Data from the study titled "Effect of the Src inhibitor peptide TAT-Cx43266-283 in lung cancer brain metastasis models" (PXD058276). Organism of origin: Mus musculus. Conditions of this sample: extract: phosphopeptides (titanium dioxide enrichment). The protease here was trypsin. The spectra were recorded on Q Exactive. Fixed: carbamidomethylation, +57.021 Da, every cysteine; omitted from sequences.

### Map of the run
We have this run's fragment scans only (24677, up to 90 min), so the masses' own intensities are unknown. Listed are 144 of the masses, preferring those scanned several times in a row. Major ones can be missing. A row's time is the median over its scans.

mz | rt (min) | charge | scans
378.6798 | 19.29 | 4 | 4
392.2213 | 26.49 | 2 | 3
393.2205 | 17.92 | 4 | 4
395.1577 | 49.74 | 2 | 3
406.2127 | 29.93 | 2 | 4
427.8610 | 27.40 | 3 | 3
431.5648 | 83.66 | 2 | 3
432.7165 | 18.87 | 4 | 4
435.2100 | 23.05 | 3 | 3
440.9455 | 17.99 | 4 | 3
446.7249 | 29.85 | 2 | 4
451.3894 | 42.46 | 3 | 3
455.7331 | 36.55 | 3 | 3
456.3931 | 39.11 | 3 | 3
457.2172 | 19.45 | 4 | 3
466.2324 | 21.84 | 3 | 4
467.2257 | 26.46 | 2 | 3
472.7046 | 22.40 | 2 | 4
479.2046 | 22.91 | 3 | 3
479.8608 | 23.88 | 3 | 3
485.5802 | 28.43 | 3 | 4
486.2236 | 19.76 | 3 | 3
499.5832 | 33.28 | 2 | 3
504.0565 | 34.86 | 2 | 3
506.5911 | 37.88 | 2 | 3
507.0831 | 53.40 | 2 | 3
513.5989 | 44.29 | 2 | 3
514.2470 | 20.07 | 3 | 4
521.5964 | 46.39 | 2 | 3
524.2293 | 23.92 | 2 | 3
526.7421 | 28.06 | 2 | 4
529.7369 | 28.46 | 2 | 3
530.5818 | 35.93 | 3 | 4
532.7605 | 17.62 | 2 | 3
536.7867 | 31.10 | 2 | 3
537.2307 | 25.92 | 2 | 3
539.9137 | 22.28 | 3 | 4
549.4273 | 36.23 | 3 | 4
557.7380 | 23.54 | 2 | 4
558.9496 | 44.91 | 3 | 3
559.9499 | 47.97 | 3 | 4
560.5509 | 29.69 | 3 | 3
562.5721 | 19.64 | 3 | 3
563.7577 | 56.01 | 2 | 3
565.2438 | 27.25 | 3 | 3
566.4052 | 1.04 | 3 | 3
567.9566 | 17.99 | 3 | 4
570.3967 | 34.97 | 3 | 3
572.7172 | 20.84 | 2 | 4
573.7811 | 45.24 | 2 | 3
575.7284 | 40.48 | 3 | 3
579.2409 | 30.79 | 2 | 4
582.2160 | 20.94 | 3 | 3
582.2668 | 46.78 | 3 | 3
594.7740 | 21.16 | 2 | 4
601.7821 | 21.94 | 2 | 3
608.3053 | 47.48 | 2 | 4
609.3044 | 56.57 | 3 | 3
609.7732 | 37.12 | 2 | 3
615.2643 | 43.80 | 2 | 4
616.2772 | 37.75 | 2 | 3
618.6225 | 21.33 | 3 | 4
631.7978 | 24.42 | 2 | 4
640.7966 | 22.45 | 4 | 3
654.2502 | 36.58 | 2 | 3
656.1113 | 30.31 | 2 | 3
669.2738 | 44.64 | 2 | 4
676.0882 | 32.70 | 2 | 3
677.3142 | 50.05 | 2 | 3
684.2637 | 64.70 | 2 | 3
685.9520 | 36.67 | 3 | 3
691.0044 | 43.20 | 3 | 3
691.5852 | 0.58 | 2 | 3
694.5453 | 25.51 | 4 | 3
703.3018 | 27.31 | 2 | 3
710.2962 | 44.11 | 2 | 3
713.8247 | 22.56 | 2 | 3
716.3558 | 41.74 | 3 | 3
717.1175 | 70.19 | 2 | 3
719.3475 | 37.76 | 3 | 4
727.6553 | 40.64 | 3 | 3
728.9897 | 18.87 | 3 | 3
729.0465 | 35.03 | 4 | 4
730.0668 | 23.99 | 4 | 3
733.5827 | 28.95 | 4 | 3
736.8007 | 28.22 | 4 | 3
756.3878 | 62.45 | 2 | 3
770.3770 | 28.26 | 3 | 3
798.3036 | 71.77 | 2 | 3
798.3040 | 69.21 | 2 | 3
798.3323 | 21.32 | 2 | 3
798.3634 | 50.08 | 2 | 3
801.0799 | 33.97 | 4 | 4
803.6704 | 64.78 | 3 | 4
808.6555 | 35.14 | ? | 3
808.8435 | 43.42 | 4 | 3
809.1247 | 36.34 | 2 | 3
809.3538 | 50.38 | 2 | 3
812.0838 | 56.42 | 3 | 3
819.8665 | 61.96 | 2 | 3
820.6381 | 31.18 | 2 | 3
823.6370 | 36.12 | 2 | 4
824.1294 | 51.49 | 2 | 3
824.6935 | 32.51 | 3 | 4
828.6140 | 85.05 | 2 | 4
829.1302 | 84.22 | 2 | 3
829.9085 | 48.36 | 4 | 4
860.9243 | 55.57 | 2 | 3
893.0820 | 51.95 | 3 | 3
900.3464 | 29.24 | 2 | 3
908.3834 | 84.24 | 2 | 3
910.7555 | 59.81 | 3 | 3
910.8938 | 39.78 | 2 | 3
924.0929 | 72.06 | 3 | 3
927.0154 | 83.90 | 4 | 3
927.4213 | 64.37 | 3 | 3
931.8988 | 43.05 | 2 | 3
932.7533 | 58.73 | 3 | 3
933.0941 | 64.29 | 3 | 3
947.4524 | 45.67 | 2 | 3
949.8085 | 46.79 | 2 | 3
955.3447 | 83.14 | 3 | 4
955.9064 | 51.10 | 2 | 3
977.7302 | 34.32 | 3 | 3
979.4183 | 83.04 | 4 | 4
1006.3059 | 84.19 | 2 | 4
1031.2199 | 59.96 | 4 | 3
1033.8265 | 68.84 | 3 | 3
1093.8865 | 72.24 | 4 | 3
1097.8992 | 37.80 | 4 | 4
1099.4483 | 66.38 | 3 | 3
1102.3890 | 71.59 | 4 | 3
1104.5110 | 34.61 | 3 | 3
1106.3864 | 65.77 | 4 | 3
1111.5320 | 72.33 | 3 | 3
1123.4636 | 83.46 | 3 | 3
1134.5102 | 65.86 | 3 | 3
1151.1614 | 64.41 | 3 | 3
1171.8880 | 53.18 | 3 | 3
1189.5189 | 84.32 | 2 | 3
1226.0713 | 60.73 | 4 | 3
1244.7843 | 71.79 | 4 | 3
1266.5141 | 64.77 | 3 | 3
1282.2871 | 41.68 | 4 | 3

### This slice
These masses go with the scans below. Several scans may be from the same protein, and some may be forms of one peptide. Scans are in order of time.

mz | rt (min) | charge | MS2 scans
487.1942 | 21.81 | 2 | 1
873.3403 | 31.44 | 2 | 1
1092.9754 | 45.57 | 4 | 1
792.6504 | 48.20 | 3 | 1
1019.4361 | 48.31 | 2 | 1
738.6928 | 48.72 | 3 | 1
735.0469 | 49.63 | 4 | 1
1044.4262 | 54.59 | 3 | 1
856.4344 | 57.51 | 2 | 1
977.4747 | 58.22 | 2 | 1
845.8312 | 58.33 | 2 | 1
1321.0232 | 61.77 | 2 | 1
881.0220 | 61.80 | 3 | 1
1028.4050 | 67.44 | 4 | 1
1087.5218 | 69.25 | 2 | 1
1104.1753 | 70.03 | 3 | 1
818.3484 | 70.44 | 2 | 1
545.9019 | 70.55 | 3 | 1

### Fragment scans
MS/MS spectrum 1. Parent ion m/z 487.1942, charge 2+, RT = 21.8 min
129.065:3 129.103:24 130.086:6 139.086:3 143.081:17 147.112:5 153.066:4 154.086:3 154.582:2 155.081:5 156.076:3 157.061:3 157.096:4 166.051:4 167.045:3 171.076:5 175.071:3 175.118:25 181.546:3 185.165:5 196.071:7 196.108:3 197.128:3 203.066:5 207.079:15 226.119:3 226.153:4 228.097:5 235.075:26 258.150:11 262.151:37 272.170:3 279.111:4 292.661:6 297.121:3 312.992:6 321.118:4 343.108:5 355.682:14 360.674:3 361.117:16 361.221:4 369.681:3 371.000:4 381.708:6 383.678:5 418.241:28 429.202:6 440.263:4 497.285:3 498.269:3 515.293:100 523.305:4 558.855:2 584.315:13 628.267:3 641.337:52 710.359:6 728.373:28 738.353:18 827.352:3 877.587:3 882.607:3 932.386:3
Fragment assignments: y1 +R = 175.118; y2 +S = 262.151; y3 +V = 361.221; y4 +G = 418.241; y5 +P = 515.293; y5++ = 258.150; b2 +M[+15.9949]S = 235.075; y5-H2O = 497.285; y5-NH3 = 498.269; y6-H3PO4 = 584.315; y6-H3PO4++ = 292.661; y7-H3PO4 = 641.337; y8-H3PO4 = 728.373; b2-CH4SO = 171.076; b3-CH4SO = 228.097; b4-H3PO4 = 361.117; a2 = 207.079; int GV-CO = 129.103; int PG = 155.081; int GV = 157.096
Ranked matches:
1. M[+15.9949]SGS[+79.9663]PGVSR 99%

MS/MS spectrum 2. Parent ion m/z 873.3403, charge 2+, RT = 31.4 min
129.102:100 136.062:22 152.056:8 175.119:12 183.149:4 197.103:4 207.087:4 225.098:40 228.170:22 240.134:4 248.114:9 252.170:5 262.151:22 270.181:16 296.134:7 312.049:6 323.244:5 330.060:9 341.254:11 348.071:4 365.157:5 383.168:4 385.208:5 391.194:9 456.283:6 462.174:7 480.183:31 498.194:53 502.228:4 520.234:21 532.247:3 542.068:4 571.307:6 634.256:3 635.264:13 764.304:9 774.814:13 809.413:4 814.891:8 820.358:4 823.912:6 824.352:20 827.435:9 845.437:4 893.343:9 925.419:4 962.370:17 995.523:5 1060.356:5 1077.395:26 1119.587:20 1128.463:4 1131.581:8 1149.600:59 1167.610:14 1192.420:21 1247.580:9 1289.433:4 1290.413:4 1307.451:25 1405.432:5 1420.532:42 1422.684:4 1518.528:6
Fragment assignments: y1 +R = 175.119; y2 +S = 262.151; y3 +E = 391.194; y4 +E = 520.234; y5 +D = 635.264; y6 +E = 764.304; y7 +E = 893.343; y8 +S[+79.9663] = 1060.356; y10 +DD = 1290.413; y11 +D = 1405.432; y12 +L = 1518.528; b2 +VK = 228.170; b3 +L = 341.254; b4 +D = 456.283; b5 +D = 571.307; y4-H2O = 502.228; y8-H3PO4 = 962.370; y9-H3PO4 = 1077.395; y10-H3PO4 = 1192.420; y11-H3PO4 = 1307.451; y12-H3PO4 = 1420.532; y13-H3PO4++ = 774.814; b3-H2O = 323.244; b10-H3PO4 = 1128.463; parent-H3PO4++ = 824.352
Ranked matches:
1. VKLDDDS[+79.9663]EEDEESR 99%

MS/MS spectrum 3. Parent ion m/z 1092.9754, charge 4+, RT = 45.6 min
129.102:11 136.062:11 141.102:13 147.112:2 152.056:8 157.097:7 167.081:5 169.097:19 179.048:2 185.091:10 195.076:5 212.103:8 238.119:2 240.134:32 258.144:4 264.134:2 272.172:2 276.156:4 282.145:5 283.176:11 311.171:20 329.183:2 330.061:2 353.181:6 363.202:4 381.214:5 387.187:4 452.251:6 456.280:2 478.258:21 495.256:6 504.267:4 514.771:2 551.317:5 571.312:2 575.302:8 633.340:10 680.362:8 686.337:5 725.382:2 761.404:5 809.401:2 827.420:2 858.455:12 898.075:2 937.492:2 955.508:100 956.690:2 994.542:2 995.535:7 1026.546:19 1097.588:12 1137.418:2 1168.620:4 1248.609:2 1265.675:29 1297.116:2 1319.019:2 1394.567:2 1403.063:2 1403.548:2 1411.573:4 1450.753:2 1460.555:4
Fragment assignments: y1 +K = 147.112; y2 +E = 276.156; y4 +VE = 504.267; y5 +A = 575.302; y7 +SV = 761.404; y8 +P = 858.455; y9 +P = 955.508; y9++ = 478.258; y10 +A = 1026.546; y11 +A = 1097.588; y12 +A = 1168.620; y13 +P = 1265.675; y13++ = 633.340; y15++ +PS = 725.382; b4 = 456.280; b5 +D = 571.312; b6 +D = 686.337; b18++ = 1137.418; b24++ = 1403.548; b25++ +N = 1460.555; y1-H2O = 129.102; y2-H2O = 258.144; y3-H2O = 387.187; y9-H2O = 937.492; y17-NH3++ = 809.401; b25-H3PO4++ = 1411.573; int PA-CO = 141.102; int PS-CO = 157.097; int PS-H2O = 167.081; int PA = 169.097; int PS = 185.091; int NP = 212.103; int PAA = 240.134; int PSP-H2O = 264.134; int PSP = 282.145; int PAAA = 311.171; int PSPA = 353.181; int PPSV = 381.214; int PPSVA = 452.251; int PSPAAA = 495.256; int PPSVAV = 551.317
Ranked matches:
1. VKLDDDS[+79.9663]EEDEESRECQESTSSVANPSPAAAPPSVAVEEK 50%
2. VKLDDDSEEDEES[+79.9663]RECQESTSSVANPSPAAAPPSVAVEEK 20%
3. VKLDDDSEEDEESRECQES[+79.9663]TSSVANPSPAAAPPSVAVEEK 5%
4. VKLDDDSEEDEESRECQESTS[+79.9663]SVANPSPAAAPPSVAVEEK 5%
5. other 20%

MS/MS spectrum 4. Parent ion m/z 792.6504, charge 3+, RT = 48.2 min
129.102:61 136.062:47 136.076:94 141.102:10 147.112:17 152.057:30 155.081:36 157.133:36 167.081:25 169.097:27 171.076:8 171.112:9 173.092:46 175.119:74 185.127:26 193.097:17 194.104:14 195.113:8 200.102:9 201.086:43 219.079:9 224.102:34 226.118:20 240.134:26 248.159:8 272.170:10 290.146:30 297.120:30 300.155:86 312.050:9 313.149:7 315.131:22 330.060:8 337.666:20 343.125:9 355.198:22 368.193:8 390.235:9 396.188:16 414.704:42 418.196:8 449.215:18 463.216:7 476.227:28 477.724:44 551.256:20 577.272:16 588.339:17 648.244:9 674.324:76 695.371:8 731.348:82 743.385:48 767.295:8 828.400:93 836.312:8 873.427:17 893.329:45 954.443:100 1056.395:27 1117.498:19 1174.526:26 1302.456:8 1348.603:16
Fragment assignments: y1 +R = 175.119; y2 +D = 290.146; y3 +W = 476.227; y4 +T = 577.272; y5 +P = 674.324; y5++ = 337.666; y6 +G = 731.348; y7 +P = 828.400; y7++ = 414.704; b2 +AE = 201.086; y8-H3PO4++ = 449.215; y9-H3PO4 = 954.443; y9-H3PO4++ = 477.724; y10-H3PO4 = 1117.498; y11-H3PO4 = 1174.526; y13-H3PO4 = 1348.603; a2 = 173.092; int PG = 155.081; immonium Y = 136.076
Ranked matches:
1. AEENNSGVESSGYGS[+79.9663]PGPTWDR 99%

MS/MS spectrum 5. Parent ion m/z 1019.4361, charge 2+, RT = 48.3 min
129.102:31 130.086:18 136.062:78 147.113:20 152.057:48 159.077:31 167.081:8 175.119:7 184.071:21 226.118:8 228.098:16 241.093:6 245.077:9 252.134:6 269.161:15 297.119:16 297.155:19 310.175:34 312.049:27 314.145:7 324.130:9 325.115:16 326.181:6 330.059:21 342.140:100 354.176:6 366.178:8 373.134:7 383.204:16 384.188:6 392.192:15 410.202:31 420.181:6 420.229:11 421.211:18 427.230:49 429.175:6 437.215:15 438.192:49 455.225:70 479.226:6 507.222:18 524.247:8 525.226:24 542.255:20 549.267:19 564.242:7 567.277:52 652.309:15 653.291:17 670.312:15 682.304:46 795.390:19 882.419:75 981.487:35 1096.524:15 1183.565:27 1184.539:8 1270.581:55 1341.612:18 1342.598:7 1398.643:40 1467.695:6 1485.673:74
Fragment assignments: y1 +K = 147.113; y2 +Y = 310.175; y4 +EQ = 567.277; y5 +D = 682.304; y6 +L = 795.390; y7 +S = 882.419; y8 +V = 981.487; y9 +D = 1096.524; y11 +SS = 1270.581; y12 +A = 1341.612; y13 +G = 1398.643; y14 +S = 1485.673; b2 +TG = 159.077; y1-H2O = 129.102; y1-NH3 = 130.086; y3-NH3 = 421.211; y4-H2O = 549.267; b3-H3PO4 = 228.098; b4-H3PO4 = 342.140; b5-H3PO4 = 455.225; b6-H3PO4 = 542.255; b8-H3PO4 = 670.312; int DE = 245.077; int DEQ = 373.134
Ranked matches:
1. TGS[+79.9663]NISGASSDVSLDEQYK 98%

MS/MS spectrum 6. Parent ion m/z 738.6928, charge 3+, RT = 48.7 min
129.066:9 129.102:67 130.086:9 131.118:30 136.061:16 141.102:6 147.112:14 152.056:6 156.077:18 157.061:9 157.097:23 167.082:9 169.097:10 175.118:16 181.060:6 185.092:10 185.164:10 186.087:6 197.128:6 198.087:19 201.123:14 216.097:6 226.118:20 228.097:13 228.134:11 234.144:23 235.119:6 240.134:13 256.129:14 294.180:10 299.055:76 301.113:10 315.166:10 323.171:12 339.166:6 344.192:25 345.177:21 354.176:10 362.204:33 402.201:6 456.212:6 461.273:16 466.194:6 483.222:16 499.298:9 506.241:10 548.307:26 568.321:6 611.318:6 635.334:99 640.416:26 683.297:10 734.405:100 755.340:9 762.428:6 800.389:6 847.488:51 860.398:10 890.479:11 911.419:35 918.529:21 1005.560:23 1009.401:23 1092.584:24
Fragment assignments: y1 +K = 147.112; y2 +S = 234.144; y3 +Q = 362.204; y4 +V = 461.273; y5 +S = 548.307; y6 +S = 635.334; y7 +V = 734.405; y8 +I = 847.488; y9 +A = 918.529; y10 +S = 1005.560; y11 +S = 1092.584; b2 +GV = 157.097; b9 = 1009.401; y1-NH3 = 130.086; y3-H2O = 344.192; y3-NH3 = 345.177; b3-H3PO4 = 226.118; b4-H3PO4 = 354.176; b5-H3PO4 = 483.222; b6-H3PO4 = 611.318; b9-H3PO4 = 911.419; b9-H3PO4++ = 456.212; a2 = 129.102; int GQ = 186.087; int QS-H2O = 198.087; int IS = 201.123; int QS = 216.097; int VQ = 228.134; int DGQ = 301.113; int SVQ = 315.166; int SSVQ = 402.201
Ranked matches:
1. GVS[+79.9663]QEKDGQISSAIVSSVQSK 99%

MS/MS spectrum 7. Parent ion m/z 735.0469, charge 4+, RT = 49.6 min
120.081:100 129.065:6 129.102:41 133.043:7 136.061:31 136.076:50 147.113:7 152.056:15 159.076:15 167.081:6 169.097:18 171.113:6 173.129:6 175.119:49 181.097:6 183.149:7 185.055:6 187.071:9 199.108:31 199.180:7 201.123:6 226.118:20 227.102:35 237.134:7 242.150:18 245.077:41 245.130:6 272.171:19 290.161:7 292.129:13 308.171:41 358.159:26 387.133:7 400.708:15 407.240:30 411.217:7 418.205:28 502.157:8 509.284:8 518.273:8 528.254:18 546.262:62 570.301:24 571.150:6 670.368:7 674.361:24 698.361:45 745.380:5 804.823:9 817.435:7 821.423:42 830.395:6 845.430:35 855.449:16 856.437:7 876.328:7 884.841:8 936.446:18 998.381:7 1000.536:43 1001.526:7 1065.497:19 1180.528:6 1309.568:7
Fragment assignments: y1 +R = 175.119; y3 +QD = 418.205; y4 +Q = 546.262; y5 +K = 674.361; y6 +F = 821.423; y6++ = 411.217; y7 +D = 936.446; y8 +E = 1065.497; y9 +D = 1180.528; y10 +E = 1309.568; b2 +GI = 171.113; b3 +H = 308.171; b4 +V = 407.240; b5 +Y = 570.301; b6 +Q = 698.361; b7 +F = 845.430; y4-H2O = 528.254; y13-H3PO4++ = 804.823; y14-H3PO4++ = 884.841; b3-H2O = 290.161; a6 = 670.368; a7 = 817.435; int PE-CO = 199.108; int PE = 227.102; int HV = 237.134; int DE = 245.077; int FP = 245.130; int YQ = 292.129; int PEC = 387.133; int PECD = 502.157; immonium F = 120.081; immonium C(cam) = 133.043; immonium Y = 136.076
Ranked matches:
1. GIHVYQFPECDS[+79.9663]DEDEDFKQQDR 99%

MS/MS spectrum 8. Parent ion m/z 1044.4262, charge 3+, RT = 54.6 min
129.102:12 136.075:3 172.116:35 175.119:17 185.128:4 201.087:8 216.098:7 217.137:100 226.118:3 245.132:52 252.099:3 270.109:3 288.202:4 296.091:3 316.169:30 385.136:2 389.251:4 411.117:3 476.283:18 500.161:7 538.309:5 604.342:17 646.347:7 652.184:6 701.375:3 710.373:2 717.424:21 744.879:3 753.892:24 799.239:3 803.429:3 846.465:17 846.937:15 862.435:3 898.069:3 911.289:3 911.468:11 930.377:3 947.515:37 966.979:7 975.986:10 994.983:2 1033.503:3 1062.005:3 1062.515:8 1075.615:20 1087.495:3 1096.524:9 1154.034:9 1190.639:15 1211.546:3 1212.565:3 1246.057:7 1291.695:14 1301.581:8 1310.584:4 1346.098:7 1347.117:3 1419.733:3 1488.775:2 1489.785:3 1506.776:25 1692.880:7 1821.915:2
Fragment assignments: y1 +R = 175.119; y2 +L = 288.202; y3 +T = 389.251; y4 +S = 476.283; y5 +Q = 604.342; y6 +L = 717.424; y7 +E = 846.465; y8 +T = 947.515; y9 +K = 1075.615; y9++ = 538.309; y10 +D = 1190.639; y11 +T = 1291.695; y11++ = 646.347; y12 +Q = 1419.733; y12++ = 710.373; y13 +S = 1506.776; y13++ = 753.892; y14++ +V = 803.429; y15 +S = 1692.880; y15++ = 846.937; y16 +E = 1821.915; y16++ = 911.468; y17++ +E = 975.986; y18++ +D = 1033.503; y19++ +G = 1062.005; b2 +ML = 245.132; b3 +A = 316.169; y12-H2O++ = 701.375; y13-H2O = 1488.775; y13-H2O++ = 744.879; y17-H2O++ = 966.979; y20-H3PO4++ = 1096.524; y21-H3PO4++ = 1154.034; y22-H3PO4++ = 1211.546; b8-H3PO4 = 911.289; a2 = 217.137; int LA = 185.128; int AE = 201.087; int SQ = 216.098; y19++ M+1 = 1062.515; y13-H2O M+1 = 1489.785
Ranked matches:
1. MLAES[+79.9663]DDS[+79.9663]GDEESVSQTDKTELQSTLR 99%

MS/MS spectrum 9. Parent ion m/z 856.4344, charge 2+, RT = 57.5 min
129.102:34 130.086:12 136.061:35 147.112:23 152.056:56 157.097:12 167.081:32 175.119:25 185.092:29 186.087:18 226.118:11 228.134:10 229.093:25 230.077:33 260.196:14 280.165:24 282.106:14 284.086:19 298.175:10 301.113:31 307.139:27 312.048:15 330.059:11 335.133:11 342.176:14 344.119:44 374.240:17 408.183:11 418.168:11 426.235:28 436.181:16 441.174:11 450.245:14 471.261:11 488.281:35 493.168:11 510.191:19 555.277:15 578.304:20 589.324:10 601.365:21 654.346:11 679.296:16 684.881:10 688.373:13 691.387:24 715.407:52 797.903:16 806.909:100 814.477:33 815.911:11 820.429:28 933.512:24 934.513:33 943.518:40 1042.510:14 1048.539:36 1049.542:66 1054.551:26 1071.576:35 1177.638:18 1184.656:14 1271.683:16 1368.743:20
Fragment assignments: y1 +K = 147.112; y2 +I = 260.196; y3 +N = 374.240; y4 +N = 488.281; y5 +L = 601.365; y6 +N = 715.407; y7 +V = 814.477; y8 +E = 943.518; y9 +Q = 1071.576; y10 +L = 1184.656; y11 +S = 1271.683; y12 +P = 1368.743; y12++ = 684.881; b2 +[+43.0058]-AN = 229.093; b3 +D = 344.119; b4 +P = 441.174; y1-H2O = 129.102; y1-NH3 = 130.086; y9-NH3 = 1054.551; b5-H2O = 510.191; int PSL-H2O = 280.165; int PSL = 298.175; int NLN = 342.176; int PSLQ = 426.235; int PSLQE = 555.277; int PSLQEV = 654.346
Ranked matches:
1. [+43.0058]-ANDPSLQEVNLNNIK 85%
2. other 15%

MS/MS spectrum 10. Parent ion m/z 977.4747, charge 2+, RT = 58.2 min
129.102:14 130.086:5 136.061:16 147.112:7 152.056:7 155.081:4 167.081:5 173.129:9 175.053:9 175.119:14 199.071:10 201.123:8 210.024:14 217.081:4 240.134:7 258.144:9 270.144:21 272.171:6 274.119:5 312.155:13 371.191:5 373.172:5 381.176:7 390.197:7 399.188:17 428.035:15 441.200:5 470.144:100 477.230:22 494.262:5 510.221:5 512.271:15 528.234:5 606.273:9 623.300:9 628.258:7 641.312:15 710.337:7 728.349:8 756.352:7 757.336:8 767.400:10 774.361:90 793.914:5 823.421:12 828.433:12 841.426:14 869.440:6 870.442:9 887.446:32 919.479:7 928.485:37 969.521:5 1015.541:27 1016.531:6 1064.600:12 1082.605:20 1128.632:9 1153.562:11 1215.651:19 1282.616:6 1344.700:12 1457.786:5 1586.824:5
Fragment assignments: y1 +K = 147.112; y3 +NE = 390.197; y4 +S = 477.230; y5 +E = 606.273; y7 +PA = 774.361; y8 +L = 887.446; y9 +K = 1015.541; y10 +L = 1128.632; y11 +S = 1215.651; y12 +E = 1344.700; y13 +L = 1457.786; y14 +E = 1586.824; y14++ = 793.914; b2 +SL = 201.123; y1-H2O = 129.102; y1-NH3 = 130.086; y2-H2O = 258.144; y3-NH3 = 373.172; y7-H2O = 756.352; y7-NH3 = 757.336; y8-H2O = 869.440; y15-H3PO4++ = 828.433; b3-H3PO4 = 270.144; b4-H3PO4 = 399.188; b5-H3PO4 = 512.271; b6-H3PO4 = 641.312; b7-H3PO4 = 728.349; b8-H3PO4 = 841.426; b9-H3PO4 = 969.521; b10-H3PO4 = 1082.605; a2 = 173.129; parent-H3PO4++ = 928.485; int ES-H2O = 199.071; int ES = 217.081; int PAESNE = 628.258
Ranked matches:
1. SLS[+79.9663]ELESLKLPAESNEK 98%

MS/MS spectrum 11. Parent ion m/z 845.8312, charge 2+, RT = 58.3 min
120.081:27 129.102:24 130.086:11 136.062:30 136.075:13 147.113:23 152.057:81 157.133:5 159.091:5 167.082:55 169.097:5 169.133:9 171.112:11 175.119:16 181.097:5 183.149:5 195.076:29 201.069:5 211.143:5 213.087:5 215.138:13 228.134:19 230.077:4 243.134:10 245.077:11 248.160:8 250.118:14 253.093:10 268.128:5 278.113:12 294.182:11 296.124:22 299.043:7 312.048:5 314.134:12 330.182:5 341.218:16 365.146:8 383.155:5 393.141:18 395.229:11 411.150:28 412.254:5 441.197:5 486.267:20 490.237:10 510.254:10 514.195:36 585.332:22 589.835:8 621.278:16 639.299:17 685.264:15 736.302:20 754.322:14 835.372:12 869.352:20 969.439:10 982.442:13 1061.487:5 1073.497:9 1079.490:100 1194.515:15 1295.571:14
Fragment assignments: y1 +K = 147.113; y2 +F = 294.182; y3 +T = 395.229; y4 +D = 510.254; y5 +E = 639.299; y6 +D = 754.322; y7 +D = 869.352; y8 +L = 982.442; y9 +P = 1079.490; y10 +D = 1194.515; y11 +T = 1295.571; b2 +MS[+79.9663] = 299.043; y1-H2O = 129.102; y1-NH3 = 130.086; y9-H2O = 1061.487; b2-H3PO4 = 201.069; b5-H3PO4 = 514.195; int PTD-H2O = 296.124; int PTD = 314.134; int DPLD = 441.197; int PLDDED = 685.264; immonium F = 120.081
Ranked matches:
1. MS[+79.9663]PTDPLDDEDTFK 99%

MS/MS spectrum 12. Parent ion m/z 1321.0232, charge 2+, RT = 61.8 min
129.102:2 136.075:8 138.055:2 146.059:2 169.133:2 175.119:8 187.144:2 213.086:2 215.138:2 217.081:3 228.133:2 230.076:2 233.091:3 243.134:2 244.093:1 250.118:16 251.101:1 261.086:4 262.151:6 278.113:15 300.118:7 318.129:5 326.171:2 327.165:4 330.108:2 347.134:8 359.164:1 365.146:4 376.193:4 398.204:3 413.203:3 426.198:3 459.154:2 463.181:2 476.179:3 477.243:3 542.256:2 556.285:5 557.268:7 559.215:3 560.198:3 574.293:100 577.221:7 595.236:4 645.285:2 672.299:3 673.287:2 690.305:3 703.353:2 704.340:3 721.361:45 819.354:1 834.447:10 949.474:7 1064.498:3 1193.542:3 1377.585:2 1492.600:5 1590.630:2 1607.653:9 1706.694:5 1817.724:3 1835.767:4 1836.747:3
Fragment assignments: y1 +R = 175.119; y2 +S = 262.151; y3 +N = 376.193; y4 +T = 477.243; y5 +P = 574.293; y6 +F = 721.361; y7 +I = 834.447; y8 +D = 949.474; y9 +D = 1064.498; y10 +E = 1193.542; b2 +NY = 278.113; b3 +S = 365.146; b5 +ET = 595.236; y3-NH3 = 359.164; y5-H2O = 556.285; y5-NH3 = 557.268; y6-H2O = 703.353; y6-NH3 = 704.340; y12-H3PO4 = 1377.585; y14-H3PO4 = 1607.653; y16-H3PO4 = 1835.767; b2-NH3 = 261.086; b3-H2O = 347.134; b4-H2O = 476.179; b5-H2O = 577.221; b6-H2O = 690.305; b7-H2O = 819.354; a2 = 250.118; int TI-CO = 187.144; int TI = 215.138; int SE = 217.081; int YS-H2O = 233.091; int IE = 243.134; int YS = 251.101; int SET-H2O = 300.118; int SET = 318.129; immonium Y = 136.075
Ranked matches:
1. NYSETIEVDDS[+79.9663]DEDDIFPTNSR 99%

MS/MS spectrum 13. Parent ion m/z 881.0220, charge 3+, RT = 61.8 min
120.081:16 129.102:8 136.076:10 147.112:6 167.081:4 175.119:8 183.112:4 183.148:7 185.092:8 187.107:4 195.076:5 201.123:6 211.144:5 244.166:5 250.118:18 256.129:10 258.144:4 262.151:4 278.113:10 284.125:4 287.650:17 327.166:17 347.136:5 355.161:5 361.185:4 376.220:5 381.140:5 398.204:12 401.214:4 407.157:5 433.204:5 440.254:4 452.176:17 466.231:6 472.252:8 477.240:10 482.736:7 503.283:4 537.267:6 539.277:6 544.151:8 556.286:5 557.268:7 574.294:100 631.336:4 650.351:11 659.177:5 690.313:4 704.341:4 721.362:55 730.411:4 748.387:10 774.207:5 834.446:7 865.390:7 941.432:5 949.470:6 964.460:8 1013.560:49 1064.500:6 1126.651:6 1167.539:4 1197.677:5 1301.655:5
Fragment assignments: y1 +R = 175.119; y2 +S = 262.151; y4 +TN = 477.240; y5 +P = 574.294; y5++ = 287.650; y6 +F = 721.362; y6++ = 361.185; y7 +I = 834.446; y8 +D = 949.470; y9 +D = 1064.500; b2 +NY = 278.113; y5-H2O = 556.286; y5-NH3 = 557.268; y6-NH3 = 704.341; y8-H2O++ = 466.231; b3-H3PO4 = 347.136; b6-H3PO4 = 690.313; a2 = 250.118; immonium F = 120.081; immonium Y = 136.076
Ranked matches:
1. NYS[+79.9663]ETIEVDDSDEDDIFPTNSR 45%
2. NYSETIEVDDS[+79.9663]DEDDIFPTNSR 25%
3. NYSET[+79.9663]IEVDDSDEDDIFPTNSR 25%

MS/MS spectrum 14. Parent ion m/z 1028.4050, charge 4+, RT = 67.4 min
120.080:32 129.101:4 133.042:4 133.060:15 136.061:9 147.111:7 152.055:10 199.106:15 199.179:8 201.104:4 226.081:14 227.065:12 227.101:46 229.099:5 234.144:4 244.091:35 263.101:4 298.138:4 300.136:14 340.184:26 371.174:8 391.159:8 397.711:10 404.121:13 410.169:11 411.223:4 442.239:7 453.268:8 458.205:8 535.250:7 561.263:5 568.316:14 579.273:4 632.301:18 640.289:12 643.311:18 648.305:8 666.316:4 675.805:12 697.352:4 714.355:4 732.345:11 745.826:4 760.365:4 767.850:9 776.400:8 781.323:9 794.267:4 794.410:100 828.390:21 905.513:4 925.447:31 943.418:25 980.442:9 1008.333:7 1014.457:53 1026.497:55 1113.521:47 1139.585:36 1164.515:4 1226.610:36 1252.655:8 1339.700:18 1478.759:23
Fragment assignments: y1 +K = 147.111; y5 = 568.316; y6 +E = 697.352; y7 +P = 794.410; y7++ = 397.711; y8 +M = 925.447; y9 +T = 1026.497; y10 +I = 1139.585; y11 +I = 1252.655; y13 +PE = 1478.759; b2 +DQ = 244.091; b3 +C = 404.121; b9 = 1008.333; y1-H2O = 129.101; y6-H2O++ = 340.184; y7-H2O = 776.400; b2-H2O = 226.081; b2-NH3 = 227.065; int PE-CO = 199.106; int MP-CO = 201.104; int PE = 227.101; int MP = 229.099; int FD = 263.101; int APE = 298.138; int NEF = 391.159; int FFD = 410.169; int APEI = 411.223; int PEII = 453.268; int PENLGH = 648.305; immonium F = 120.080; immonium C(cam) = 133.042
Ranked matches:
1. DQCCSGKGDMS[+79.9663]DEDDENEFFDAPEIITMPENLGHK 80%
2. DQCCS[+79.9663]GKGDMSDEDDENEFFDAPEIITMPENLGHK 10%

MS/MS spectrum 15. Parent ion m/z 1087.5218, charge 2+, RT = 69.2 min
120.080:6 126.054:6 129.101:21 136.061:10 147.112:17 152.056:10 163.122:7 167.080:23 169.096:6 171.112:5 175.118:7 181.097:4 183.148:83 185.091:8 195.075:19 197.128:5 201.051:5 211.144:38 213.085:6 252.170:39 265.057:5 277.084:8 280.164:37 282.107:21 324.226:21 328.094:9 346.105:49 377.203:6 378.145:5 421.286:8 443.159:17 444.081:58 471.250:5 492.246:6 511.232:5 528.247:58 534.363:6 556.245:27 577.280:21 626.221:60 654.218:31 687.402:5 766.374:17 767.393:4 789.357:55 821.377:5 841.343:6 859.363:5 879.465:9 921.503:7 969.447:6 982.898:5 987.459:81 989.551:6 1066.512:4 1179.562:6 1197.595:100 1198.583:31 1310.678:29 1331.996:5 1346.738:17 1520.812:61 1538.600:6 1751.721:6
Fragment assignments: y1 +K = 147.112; y3 +TE = 377.203; y5 +AE = 577.280; y7 +PD = 789.357; y9 +PT = 987.459; y11 +PL = 1197.595; y12 +L = 1310.678; y14 +PI = 1520.812; b2 +M[+15.9949]E = 277.084; b3 +S[+79.9663] = 444.081; b5 +PI = 654.218; y1-H2O = 129.101; y9-H2O = 969.447; b2-CH4SO = 213.085; b3-H3PO4 = 346.105; b4-H3PO4 = 443.159; b5-H3PO4 = 556.245; b7-H3PO4 = 766.374; b8-H3PO4 = 879.465; a5 = 626.221; int PI-CO = 183.148; int PI = 211.144; int S[+79.9663]P = 265.057; int IPI = 324.226; int PIPIL = 534.363
Ranked matches:
1. M[+15.9949]ES[+79.9663]PIPILPLPTPDAETEK 99%

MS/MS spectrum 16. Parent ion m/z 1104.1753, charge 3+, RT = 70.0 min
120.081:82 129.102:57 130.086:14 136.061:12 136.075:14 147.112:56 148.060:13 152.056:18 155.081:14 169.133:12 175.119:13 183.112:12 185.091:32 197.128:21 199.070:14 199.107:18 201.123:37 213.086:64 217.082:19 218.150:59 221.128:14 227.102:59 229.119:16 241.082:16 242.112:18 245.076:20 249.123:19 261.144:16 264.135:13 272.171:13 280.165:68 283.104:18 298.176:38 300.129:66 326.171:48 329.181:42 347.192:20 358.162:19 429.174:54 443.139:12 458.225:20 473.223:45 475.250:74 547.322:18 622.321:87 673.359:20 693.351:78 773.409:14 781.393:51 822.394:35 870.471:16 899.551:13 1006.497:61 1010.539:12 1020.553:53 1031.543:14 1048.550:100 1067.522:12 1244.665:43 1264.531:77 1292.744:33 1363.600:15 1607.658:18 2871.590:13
Fragment assignments: y1 +K = 147.112; y2 +A = 218.150; y3 +E = 347.192; y4 +Q = 475.250; y5 +F = 622.321; y6 +A = 693.351; y7 +E = 822.394; b3 +NGQ = 300.129; b4 +E = 429.174; b7 +PVR = 781.393; b10 +PGL = 1048.550; b12 +PV = 1244.665; b13++ +T = 673.359; y1-H2O = 129.102; y1-NH3 = 130.086; y2-NH3 = 201.123; y3-H2O = 329.181; y4-NH3 = 458.225; y11-H3PO4 = 1264.531; y12-H3PO4 = 1363.600; y14-H3PO4 = 1607.658; b3-NH3 = 283.104; b10-NH3 = 1031.543; a10 = 1020.553; int PG = 155.081; int PV-CO = 169.133; int PV = 197.128; int EP-CO = 199.107; int DE-CO = 217.082; int TF-CO = 221.128; int EP = 227.102; int ID = 229.119; int DE = 245.076; int TF = 249.123; int PVT-H2O = 280.165; int PVT = 298.176; int EPV = 326.171; int IDE = 358.162; immonium F = 120.081
Ranked matches:
1. NGQEPVRPGLPVTFIDEVDS[+79.9663]EEEAFQEAK 99%

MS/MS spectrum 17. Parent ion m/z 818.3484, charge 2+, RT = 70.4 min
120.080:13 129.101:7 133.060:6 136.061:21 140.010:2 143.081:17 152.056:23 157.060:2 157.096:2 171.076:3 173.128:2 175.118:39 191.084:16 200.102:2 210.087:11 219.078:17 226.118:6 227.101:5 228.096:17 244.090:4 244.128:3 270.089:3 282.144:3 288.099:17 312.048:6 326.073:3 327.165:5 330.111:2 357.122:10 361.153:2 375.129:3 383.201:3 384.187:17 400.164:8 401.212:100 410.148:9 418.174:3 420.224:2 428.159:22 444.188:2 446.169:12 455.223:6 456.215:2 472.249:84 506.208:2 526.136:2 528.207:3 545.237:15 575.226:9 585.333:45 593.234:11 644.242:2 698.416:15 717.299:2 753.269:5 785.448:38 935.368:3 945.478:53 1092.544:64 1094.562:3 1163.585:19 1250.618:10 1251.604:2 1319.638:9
Fragment assignments: y1 +R = 175.118; y3 +PE = 401.212; y4 +A = 472.249; y5 +L = 585.333; y6 +L = 698.416; y7 +S = 785.448; y8 +C = 945.478; y9 +F = 1092.544; y10 +A = 1163.585; y11 +S = 1250.618; b2 +SM = 219.078; y3-H2O = 383.201; y3-NH3 = 384.187; y4-NH3 = 455.223; y12-H3PO4 = 1319.638; b3-H3PO4 = 288.099; b4-H3PO4 = 375.129; b5-H3PO4 = 446.169; b5-H2O = 526.136; b6-H3PO4 = 593.234; b7-H3PO4 = 753.269; a2 = 191.084; int PE = 227.101; int S[+79.9663]SA = 326.073; int CSL = 361.153; immonium F = 120.080
Ranked matches:
1. SMS[+79.9663]SAFCSLLAPER 98%

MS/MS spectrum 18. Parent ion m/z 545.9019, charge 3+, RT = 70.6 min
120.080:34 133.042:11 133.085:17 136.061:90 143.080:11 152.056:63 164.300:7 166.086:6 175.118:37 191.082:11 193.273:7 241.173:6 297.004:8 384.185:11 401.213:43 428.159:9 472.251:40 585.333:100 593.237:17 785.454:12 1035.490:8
Fragment assignments: y1 +R = 175.118; y3 +PE = 401.213; y4 +A = 472.251; y5 +L = 585.333; y7 +SL = 785.454; y3-NH3 = 384.185; b6-H3PO4 = 593.237; immonium F = 120.080; immonium C(cam) = 133.042
Ranked matches:
1. S[+79.9663]MSSAFCSLLAPER 40%
2. SMS[+79.9663]SAFCSLLAPER 25%
3. SMSS[+79.9663]AFCSLLAPER 25%

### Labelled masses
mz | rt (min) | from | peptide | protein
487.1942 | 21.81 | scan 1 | M[+15.9949]SGS[+79.9663]PGVSR | Sfswap
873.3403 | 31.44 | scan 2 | VKLDDDS[+79.9663]EEDEESR | Sfswap
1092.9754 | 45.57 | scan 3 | VKLDDDS[+79.9663]EEDEESRECQESTSSVANPSPAAAPPSVAVEEK (only a guess) | Sfswap, if the peptide is right
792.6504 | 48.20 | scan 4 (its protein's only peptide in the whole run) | AEENNSGVESSGYGS[+79.9663]PGPTWDR | Dhx9 (rests on one peptide)
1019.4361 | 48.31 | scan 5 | TGS[+79.9663]NISGASSDVSLDEQYK | Osbp
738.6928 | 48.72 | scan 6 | GVS[+79.9663]QEKDGQISSAIVSSVQSK | Sfswap
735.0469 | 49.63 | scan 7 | GIHVYQFPECDS[+79.9663]DEDEDFKQQDR | Septin5
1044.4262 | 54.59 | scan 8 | MLAES[+79.9663]DDS[+79.9663]GDEESVSQTDKTELQSTLR | Osbp
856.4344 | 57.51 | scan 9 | [+43.0058]-ANDPSLQEVNLNNIK | Tmod2
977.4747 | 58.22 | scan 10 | SLS[+79.9663]ELESLKLPAESNEK | Osbp
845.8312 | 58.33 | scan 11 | MS[+79.9663]PTDPLDDEDTFK | Mre11
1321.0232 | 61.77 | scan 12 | NYSETIEVDDS[+79.9663]DEDDIFPTNSR | Mre11
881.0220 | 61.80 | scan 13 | NYS[+79.9663]ETIEVDDSDEDDIFPTNSR (site uncertain) | Mre11
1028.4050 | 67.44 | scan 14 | DQCCSGKGDMS[+79.9663]DEDDENEFFDAPEIITMPENLGHK (site uncertain) | Osbp
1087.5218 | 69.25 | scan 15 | M[+15.9949]ES[+79.9663]PIPILPLPTPDAETEK | Septin5
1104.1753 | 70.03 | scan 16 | NGQEPVRPGLPVTFIDEVDS[+79.9663]EEEAFQEAK | Tprn
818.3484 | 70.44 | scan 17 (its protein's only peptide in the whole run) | SMS[+79.9663]SAFCSLLAPER | Rin1 (rests on one peptide)
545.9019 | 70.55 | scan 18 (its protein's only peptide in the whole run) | S[+79.9663]MSSAFCSLLAPER (site uncertain) | Rin1 (rests on one peptide)

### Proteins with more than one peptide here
- Scans 1, 2 and 6: 3 peptides of Splicing factor, suppressor of white-apricot homolog (Sfswap, Q3USH5). These scans cover residues 595-608, 828-836 and 901-921 of its 945 residues. Scan 3 may belong here too.
- Scans 5, 8, 10 and 14: 4 peptides of Oxysterol-binding protein 1 (Osbp, Q3B7Z2). These scans cover residues 184-210, 236-252, 339-373 and 375-393 of its 805 residues.
- Scans 7 and 15: 2 peptides of Septin-5 (Septin5, Q9Z2Q6). These scans cover residues 214-236 and 325-343 of its 369 residues.
- Scans 11, 12 and 13: 2 peptides of Double-strand break repair protein MRE11 (Mre11, Q61216). These scans cover residues 1-14 and 638-659 of its 706 residues.